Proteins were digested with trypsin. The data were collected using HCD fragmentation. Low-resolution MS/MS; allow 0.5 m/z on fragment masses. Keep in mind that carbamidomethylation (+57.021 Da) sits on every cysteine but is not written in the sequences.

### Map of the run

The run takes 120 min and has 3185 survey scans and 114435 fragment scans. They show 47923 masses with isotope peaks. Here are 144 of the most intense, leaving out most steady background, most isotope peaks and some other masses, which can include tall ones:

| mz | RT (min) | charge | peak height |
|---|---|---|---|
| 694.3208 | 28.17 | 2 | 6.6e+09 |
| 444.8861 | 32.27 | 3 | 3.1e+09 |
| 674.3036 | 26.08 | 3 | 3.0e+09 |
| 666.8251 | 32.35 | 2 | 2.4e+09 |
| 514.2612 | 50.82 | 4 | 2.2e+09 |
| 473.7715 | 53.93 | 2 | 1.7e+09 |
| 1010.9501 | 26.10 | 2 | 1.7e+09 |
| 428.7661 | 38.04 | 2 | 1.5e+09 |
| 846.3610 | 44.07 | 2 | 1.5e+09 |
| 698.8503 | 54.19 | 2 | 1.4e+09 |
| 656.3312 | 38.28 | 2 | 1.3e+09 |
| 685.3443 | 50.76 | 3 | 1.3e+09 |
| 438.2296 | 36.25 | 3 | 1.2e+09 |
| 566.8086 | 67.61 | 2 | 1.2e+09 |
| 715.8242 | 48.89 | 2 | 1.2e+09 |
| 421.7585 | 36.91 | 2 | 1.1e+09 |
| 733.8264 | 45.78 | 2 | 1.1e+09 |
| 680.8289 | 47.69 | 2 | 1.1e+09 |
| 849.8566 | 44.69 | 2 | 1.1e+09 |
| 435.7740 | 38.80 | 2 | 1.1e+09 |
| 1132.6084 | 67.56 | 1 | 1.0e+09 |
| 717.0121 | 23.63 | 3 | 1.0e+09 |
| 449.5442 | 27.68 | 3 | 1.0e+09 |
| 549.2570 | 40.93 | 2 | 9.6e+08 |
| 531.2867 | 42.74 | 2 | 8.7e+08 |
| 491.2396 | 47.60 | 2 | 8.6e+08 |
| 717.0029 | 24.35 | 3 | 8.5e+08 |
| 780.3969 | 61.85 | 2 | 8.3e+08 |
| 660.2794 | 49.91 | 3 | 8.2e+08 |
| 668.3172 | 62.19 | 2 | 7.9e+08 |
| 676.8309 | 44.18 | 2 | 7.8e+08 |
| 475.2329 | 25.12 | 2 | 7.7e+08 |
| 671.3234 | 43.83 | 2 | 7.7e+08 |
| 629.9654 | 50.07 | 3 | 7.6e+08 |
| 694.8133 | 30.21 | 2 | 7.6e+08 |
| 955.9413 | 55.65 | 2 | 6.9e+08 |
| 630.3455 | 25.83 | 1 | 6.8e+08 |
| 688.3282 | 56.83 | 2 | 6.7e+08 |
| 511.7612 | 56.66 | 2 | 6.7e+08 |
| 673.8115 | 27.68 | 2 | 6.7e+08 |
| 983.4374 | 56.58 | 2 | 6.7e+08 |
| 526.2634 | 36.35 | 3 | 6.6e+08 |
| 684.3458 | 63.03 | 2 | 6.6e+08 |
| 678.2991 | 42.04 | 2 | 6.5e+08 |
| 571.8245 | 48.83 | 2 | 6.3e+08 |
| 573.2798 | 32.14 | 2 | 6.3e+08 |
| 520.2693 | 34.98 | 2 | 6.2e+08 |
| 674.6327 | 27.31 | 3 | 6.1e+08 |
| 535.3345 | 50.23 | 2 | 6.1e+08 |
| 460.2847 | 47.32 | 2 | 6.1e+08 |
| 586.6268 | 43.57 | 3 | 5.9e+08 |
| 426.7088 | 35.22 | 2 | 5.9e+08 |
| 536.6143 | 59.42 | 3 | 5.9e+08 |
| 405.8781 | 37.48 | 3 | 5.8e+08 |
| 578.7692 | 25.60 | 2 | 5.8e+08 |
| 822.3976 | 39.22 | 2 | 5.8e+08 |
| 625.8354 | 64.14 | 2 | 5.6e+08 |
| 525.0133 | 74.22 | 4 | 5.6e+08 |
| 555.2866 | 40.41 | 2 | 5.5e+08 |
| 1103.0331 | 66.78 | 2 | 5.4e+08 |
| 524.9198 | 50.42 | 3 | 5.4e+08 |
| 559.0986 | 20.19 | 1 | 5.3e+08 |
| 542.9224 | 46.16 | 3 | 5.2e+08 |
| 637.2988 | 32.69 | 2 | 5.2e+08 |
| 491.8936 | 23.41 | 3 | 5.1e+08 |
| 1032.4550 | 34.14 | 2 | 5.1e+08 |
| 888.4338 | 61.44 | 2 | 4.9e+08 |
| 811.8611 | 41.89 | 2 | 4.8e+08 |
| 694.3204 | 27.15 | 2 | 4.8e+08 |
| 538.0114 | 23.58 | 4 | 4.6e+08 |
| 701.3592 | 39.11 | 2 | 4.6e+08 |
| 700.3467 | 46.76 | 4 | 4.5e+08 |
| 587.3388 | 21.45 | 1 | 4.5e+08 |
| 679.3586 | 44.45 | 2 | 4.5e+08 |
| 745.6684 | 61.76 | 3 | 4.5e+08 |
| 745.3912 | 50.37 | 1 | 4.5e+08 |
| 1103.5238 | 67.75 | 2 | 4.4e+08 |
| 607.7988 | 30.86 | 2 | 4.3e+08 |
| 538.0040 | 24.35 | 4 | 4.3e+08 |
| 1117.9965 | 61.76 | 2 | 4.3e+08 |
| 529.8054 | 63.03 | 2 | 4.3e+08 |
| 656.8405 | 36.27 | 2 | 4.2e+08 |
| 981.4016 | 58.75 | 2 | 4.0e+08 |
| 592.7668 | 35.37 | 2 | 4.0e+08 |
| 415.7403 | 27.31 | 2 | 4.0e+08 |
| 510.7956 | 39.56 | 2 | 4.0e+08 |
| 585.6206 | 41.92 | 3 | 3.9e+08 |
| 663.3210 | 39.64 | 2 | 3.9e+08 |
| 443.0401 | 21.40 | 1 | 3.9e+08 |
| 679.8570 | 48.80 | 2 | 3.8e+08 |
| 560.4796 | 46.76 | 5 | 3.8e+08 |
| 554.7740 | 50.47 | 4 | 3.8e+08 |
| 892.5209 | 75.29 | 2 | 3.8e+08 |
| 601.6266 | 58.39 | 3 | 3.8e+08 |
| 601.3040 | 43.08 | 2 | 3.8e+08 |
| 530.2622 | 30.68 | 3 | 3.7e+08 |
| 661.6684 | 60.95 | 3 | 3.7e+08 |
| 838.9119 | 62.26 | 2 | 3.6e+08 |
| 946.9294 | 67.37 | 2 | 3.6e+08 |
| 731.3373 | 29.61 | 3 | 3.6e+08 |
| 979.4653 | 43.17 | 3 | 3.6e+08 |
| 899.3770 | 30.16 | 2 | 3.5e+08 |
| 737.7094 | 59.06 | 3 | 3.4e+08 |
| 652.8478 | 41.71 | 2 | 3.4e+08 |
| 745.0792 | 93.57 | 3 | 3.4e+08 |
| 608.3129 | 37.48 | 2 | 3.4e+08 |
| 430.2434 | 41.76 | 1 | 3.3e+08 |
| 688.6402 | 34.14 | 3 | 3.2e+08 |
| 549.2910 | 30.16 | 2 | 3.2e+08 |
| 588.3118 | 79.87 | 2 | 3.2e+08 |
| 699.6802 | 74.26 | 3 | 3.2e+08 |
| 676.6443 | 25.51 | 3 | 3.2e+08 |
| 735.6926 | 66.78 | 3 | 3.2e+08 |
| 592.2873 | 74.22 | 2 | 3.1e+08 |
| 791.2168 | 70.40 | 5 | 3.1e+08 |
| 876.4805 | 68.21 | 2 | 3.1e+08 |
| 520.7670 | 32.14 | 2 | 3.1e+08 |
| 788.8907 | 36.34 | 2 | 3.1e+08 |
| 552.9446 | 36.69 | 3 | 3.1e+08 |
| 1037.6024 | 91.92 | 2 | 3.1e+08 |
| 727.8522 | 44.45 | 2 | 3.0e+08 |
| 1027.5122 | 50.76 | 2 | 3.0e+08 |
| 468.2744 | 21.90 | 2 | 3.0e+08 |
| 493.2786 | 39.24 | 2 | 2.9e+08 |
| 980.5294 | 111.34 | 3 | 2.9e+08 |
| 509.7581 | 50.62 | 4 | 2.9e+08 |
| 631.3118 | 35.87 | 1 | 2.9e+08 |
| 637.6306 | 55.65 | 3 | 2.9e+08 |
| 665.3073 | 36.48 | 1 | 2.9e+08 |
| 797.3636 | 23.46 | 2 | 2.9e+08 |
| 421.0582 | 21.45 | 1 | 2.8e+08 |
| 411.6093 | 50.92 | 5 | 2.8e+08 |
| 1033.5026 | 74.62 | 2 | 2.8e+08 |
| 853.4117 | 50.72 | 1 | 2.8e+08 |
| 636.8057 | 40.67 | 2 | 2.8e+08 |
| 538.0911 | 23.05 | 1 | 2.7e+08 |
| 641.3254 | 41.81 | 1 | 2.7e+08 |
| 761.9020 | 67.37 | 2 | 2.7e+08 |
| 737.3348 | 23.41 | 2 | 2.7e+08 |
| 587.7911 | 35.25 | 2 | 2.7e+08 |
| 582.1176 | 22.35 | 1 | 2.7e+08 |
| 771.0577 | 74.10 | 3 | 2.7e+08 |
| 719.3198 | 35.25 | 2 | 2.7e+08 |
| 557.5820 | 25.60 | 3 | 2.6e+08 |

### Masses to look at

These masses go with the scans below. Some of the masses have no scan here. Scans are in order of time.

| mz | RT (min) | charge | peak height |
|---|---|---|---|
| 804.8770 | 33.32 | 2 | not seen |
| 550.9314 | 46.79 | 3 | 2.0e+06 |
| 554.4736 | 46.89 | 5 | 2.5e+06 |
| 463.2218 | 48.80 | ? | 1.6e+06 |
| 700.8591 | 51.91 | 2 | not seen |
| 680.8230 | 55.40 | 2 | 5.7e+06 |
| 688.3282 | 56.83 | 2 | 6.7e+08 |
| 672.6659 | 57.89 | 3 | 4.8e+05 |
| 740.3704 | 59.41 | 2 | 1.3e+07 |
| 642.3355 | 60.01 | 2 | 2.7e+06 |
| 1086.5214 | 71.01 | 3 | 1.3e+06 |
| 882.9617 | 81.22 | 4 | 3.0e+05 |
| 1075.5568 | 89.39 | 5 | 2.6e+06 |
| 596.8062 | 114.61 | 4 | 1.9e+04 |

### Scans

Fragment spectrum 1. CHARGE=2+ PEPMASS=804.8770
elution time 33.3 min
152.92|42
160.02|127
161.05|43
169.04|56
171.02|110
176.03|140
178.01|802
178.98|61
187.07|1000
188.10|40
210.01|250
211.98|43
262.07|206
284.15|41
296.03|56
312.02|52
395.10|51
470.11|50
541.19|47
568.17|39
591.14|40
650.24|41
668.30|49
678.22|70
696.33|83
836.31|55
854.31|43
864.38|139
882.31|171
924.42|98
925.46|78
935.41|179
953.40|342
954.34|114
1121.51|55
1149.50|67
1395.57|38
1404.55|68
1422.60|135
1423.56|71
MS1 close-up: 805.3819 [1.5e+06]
First choice: ESGALTHGEAPVSGEPA (probable, 90%)
Peak assignments: 187.07 (y2), 696.33 (b7), 882.31 (b9), 953.40 (b10), 1149.50 (b12), 1422.60 (b15), 169.04 (y2-H2O), 678.22 (b7-H2O), 864.38 (b9-H2O), 935.41 (b10-H2O), 1404.55 (b15-H2O), 854.31 (a9), 1121.51 (a12), 954.34 (b10 M+1), 1423.56 (b15 M+1)

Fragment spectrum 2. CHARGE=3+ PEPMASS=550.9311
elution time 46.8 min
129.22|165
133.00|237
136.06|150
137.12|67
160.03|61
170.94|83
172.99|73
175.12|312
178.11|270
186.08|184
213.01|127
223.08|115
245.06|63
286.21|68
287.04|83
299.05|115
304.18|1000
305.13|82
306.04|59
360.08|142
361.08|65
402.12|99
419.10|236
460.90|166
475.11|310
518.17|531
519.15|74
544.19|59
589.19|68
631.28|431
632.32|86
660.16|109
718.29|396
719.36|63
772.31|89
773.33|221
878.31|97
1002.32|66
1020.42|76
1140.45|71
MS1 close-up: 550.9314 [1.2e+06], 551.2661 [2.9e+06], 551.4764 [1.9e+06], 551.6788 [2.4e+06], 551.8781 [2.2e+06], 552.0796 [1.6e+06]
First choice: LGKPDFDCSLVDER (confident, 99%)
Peak assignments: 175.12 (y1), 304.18 (y2), 419.10 (y3), 518.17 (y4), 631.28 (y5), 718.29 (y6), 360.08 (y6²⁺), 878.31 (y7), 1140.45 (y9), 170.94 (b2), 299.05 (b3), 773.33 (b7), 1020.42 (b9), 286.21 (y2-H2O), 287.04 (y2-NH3), 402.12 (y3-NH3), 1002.32 (b9-H2O), 519.15 (y4 M+1), 632.32 (y5 M+1), 719.36 (y6 M+1)

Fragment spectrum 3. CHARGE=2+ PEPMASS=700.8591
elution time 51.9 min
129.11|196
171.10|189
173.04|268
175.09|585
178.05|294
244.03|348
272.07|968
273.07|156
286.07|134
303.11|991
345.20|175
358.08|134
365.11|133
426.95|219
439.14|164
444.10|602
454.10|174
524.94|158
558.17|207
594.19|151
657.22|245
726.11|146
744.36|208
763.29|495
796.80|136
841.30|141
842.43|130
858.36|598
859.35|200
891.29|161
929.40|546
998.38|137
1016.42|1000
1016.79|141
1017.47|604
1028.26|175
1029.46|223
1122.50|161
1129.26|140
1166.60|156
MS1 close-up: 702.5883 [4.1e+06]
First choice: (carb)-DLLSANSVNPATR (likely, 80%) or none of these (unlikely, 20%)
Peak assignments: 175.09 (y1), 444.10 (y4), 558.17 (y5), 744.36 (y7), 858.36 (y8), 929.40 (y9), 1016.42 (y10), 272.07 (b2), 841.30 (y8-NH3), 998.38 (y10-H2O), 454.10 (b4-H2O), 244.03 (a2), 657.22 (b6 or y6), 859.35 (y8 M+1)

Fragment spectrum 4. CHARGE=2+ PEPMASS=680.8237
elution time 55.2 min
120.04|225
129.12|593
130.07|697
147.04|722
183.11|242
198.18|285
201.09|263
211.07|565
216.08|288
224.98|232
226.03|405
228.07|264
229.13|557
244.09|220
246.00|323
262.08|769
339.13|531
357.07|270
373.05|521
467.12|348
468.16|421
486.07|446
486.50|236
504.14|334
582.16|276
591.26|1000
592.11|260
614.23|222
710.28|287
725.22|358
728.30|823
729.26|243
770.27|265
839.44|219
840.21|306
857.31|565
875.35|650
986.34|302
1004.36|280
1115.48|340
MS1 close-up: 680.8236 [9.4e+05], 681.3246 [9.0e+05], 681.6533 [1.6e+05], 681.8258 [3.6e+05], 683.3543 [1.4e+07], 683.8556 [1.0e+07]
First choice: (fo)-LSQEFHSLEDK (probable, 90%)
Peak assignments: 147.04 (y1), 262.08 (y2), 504.14 (y4), 591.26 (y5), 728.30 (y6), 875.35 (y7), 1004.36 (y8), 229.13 (b2), 357.07 (b3), 486.07 (b4), 770.27 (b6), 857.31 (b7), 129.12 (y1-H2O), 130.07 (y1-NH3), 244.09 (y2-H2O), 710.28 (y6-H2O), 211.07 (b2-H2O), 339.13 (b3-H2O), 468.16 (b4-H2O), 839.44 (b7-H2O), 201.09 (a2), 120.04 (immonium F), 592.11 (y5 M+1), 729.26 (y6 M+1)

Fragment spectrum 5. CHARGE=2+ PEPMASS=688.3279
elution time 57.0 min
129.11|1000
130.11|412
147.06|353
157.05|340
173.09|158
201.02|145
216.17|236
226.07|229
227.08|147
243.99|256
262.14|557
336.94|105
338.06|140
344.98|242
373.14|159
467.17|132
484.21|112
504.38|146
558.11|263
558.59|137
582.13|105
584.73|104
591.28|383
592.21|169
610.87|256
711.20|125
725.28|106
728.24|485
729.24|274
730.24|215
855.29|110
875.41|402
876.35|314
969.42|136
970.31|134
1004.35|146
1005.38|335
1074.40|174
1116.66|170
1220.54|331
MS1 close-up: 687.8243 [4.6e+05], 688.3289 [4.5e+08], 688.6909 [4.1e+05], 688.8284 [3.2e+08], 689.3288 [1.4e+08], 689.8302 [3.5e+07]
Against scan 4, this peptide measures about 15.01 Da heavier. Recurring here: scan 4's y1, y2, y4, y5, y6, y7 and y8. Moved by the same mass: that scan's b2 to 243.99.
First choice: (carb)-LSQEFHSLEDK (likely, 80%) or none of these (unlikely, 20%)
Peak assignments: 147.06 (y1), 262.14 (y2), 504.38 (y4), 591.28 (y5), 728.24 (y6), 875.41 (y7), 1004.35 (y8), 157.05 (b1), 243.99 (b2), 373.14 (y3-H2O), 711.20 (y6-NH3), 226.07 (b2-H2O), 484.21 (b4-NH3), 855.29 (b7-NH3), 129.11 (a1), 216.17 (a2), 592.21 (y5 M+1), 729.24 (y6 M+1)

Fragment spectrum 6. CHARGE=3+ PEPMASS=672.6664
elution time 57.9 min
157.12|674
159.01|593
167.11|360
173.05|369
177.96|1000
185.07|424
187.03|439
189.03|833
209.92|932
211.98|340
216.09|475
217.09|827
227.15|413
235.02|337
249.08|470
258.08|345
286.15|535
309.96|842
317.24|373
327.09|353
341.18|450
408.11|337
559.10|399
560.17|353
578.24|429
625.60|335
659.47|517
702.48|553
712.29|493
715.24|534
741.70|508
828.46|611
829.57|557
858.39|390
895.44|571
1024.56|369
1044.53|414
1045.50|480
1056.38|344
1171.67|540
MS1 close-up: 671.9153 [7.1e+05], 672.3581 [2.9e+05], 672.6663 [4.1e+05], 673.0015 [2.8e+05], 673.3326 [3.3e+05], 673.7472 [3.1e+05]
First choice: unidentified

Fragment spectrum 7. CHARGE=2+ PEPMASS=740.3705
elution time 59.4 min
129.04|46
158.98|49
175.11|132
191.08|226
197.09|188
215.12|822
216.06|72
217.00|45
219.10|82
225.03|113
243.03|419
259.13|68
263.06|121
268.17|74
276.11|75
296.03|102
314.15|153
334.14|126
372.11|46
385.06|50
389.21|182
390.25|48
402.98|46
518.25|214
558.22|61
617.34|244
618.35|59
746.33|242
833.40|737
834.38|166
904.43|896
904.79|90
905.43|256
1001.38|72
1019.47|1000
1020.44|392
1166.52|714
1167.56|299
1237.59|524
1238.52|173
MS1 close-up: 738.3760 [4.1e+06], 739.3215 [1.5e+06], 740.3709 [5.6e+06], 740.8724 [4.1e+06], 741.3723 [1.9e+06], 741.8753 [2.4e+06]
First choice: ELAFDASEVELTR (confident, 99%)
Peak assignments: 175.11 (y1), 276.11 (y2), 389.21 (y3), 518.25 (y4), 617.34 (y5), 746.33 (y6), 833.40 (y7), 904.43 (y8), 1019.47 (y9), 1166.52 (y10), 1237.59 (y11), 243.03 (b2), 314.15 (b3), 259.13 (y2-NH3), 372.11 (y3-NH3), 1001.38 (y9-H2O), 225.03 (b2-H2O), 296.03 (b3-H2O), 558.22 (b5-H2O), 215.12 (a2), 390.25 (y3 M+1), 618.35 (y5 M+1), 834.38 (y7 M+1), 1020.44 (y9 M+1), 1167.56 (y10 M+1), 1238.52 (y11 M+1)

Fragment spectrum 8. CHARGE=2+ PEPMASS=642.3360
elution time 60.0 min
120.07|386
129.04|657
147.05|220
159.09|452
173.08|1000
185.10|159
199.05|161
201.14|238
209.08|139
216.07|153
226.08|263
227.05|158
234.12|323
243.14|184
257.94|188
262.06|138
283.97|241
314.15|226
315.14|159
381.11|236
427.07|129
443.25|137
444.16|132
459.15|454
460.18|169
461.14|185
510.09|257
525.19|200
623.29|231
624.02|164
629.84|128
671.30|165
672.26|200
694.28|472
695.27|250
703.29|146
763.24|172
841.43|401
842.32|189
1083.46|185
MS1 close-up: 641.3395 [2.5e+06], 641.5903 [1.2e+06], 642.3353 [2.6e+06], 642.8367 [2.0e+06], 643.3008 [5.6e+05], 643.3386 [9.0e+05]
First choice: SINQFALEFSK (confident, 99%)
Peak assignments: 147.05 (y1), 234.12 (y2), 381.11 (y3), 510.09 (y4), 623.29 (y5), 694.28 (y6), 841.43 (y7), 1083.46 (y9), 201.14 (b2), 315.14 (b3), 443.25 (b4), 129.04 (y1-H2O), 216.07 (y2-H2O), 173.08 (a2), 120.07 (immonium F), 695.27 (y6 M+1), 842.32 (y7 M+1)

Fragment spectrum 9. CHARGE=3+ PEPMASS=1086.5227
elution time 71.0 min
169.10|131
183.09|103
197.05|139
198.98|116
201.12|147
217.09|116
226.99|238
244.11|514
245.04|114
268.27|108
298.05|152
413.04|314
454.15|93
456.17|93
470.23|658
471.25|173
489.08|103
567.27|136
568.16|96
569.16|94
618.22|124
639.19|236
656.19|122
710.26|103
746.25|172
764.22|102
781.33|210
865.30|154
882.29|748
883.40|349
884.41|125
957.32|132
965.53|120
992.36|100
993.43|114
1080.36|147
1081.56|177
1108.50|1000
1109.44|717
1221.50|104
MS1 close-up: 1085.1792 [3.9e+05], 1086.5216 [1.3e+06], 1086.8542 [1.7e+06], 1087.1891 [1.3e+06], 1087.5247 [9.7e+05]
First choice: EAVPVASGLGQAPNPFEDEQLPEPEADPEPK (probable, 90%)
Peak assignments: 244.11 (y2), 470.23 (y4), 656.19 (y6), 882.29 (y8), 1108.50 (y10), 1221.50 (y11), 201.12 (b2), 567.27 (b6), 639.19 (y6-NH3), 865.30 (y8-NH3), 993.43 (y9-H2O), 183.09 (b2-H2O), 992.36 (b11-NH3), 471.25 (y4 M+1), 883.40 (y8 M+1), 1109.44 (y10 M+1)

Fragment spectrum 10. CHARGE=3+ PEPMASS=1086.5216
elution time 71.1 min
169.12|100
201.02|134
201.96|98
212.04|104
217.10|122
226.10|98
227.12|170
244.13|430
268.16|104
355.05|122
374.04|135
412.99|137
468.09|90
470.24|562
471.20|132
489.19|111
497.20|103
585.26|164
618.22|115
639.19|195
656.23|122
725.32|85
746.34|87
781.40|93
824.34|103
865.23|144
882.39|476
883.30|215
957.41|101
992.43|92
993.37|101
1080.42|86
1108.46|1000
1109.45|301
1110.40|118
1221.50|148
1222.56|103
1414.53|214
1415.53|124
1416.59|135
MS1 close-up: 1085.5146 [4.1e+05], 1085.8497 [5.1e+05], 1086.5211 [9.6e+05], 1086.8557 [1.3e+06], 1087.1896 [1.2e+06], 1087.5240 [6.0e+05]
Same precursor as scan 9 and at about the same time. Recurring here: that scan's b2, y2, y4, y6, y8, y10 and y11.
First choice: EAVPVASGLGQAPNPFEDEQLPEPEADPEPK (probable, 90%)
Peak assignments: 244.13 (y2), 470.24 (y4), 585.26 (y5), 656.23 (y6), 882.39 (y8), 1108.46 (y10), 1221.50 (y11), 201.02 (b2), 824.34 (b9), 226.10 (y2-H2O), 227.12 (y2-NH3), 639.19 (y6-NH3), 993.37 (y9-H2O), 992.43 (b11-NH3), 471.20 (y4 M+1), 883.30 (y8 M+1), 1109.45 (y10 M+1), 1222.56 (y11 M+1)

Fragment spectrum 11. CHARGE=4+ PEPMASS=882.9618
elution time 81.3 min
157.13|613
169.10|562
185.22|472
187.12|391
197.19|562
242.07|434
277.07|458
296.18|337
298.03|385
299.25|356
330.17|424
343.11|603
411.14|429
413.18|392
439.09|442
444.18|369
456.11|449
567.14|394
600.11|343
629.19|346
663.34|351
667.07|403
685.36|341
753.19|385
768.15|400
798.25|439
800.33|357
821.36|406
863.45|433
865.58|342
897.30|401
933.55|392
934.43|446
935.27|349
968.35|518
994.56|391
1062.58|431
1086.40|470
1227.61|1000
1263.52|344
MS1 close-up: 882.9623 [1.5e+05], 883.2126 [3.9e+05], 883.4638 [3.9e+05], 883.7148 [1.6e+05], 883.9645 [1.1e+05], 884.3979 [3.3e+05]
First choice: AISNNEADAVTLDGGLVYEAGLKPNNLKPVVAEF (possible, 60%) or none of these (possible, 40%)
Peak assignments: 1227.61 (y11), 994.56 (y18²⁺), 185.22 (b2), 629.19 (b6), 1086.40 (b11), 821.36 (b17²⁺), 157.13 (a2)

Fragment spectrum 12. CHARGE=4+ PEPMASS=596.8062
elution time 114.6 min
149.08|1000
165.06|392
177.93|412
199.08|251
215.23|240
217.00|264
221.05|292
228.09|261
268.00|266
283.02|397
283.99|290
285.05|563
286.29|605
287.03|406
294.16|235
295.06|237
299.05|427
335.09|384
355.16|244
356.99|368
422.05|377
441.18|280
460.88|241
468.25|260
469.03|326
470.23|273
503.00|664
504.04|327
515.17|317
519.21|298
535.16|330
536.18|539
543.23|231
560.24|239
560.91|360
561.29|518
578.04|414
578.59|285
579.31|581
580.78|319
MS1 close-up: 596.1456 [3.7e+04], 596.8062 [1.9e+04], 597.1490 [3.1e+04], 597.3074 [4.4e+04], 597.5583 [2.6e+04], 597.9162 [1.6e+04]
First choice: no peptide assigned

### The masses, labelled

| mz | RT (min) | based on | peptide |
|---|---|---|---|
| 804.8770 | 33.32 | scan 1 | ESGALTHGEAPVSGEPA |
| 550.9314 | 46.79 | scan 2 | LGKPDFDCSLVDER |
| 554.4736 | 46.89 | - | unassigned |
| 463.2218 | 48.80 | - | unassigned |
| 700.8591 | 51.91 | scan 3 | (carb)-DLLSANSVNPATR (uncertain) |
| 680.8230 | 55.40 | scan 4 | (fo)-LSQEFHSLEDK |
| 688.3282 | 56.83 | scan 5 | (carb)-LSQEFHSLEDK (uncertain) |
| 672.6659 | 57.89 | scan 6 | unassigned |
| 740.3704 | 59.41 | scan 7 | ELAFDASEVELTR |
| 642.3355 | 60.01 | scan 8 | SINQFALEFSK |
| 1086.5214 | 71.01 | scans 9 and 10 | EAVPVASGLGQAPNPFEDEQLPEPEADPEPK |
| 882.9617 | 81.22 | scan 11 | AISNNEADAVTLDGGLVYEAGLKPNNLKPVVAEF (uncertain) |
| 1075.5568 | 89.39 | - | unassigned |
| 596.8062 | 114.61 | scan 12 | unassigned |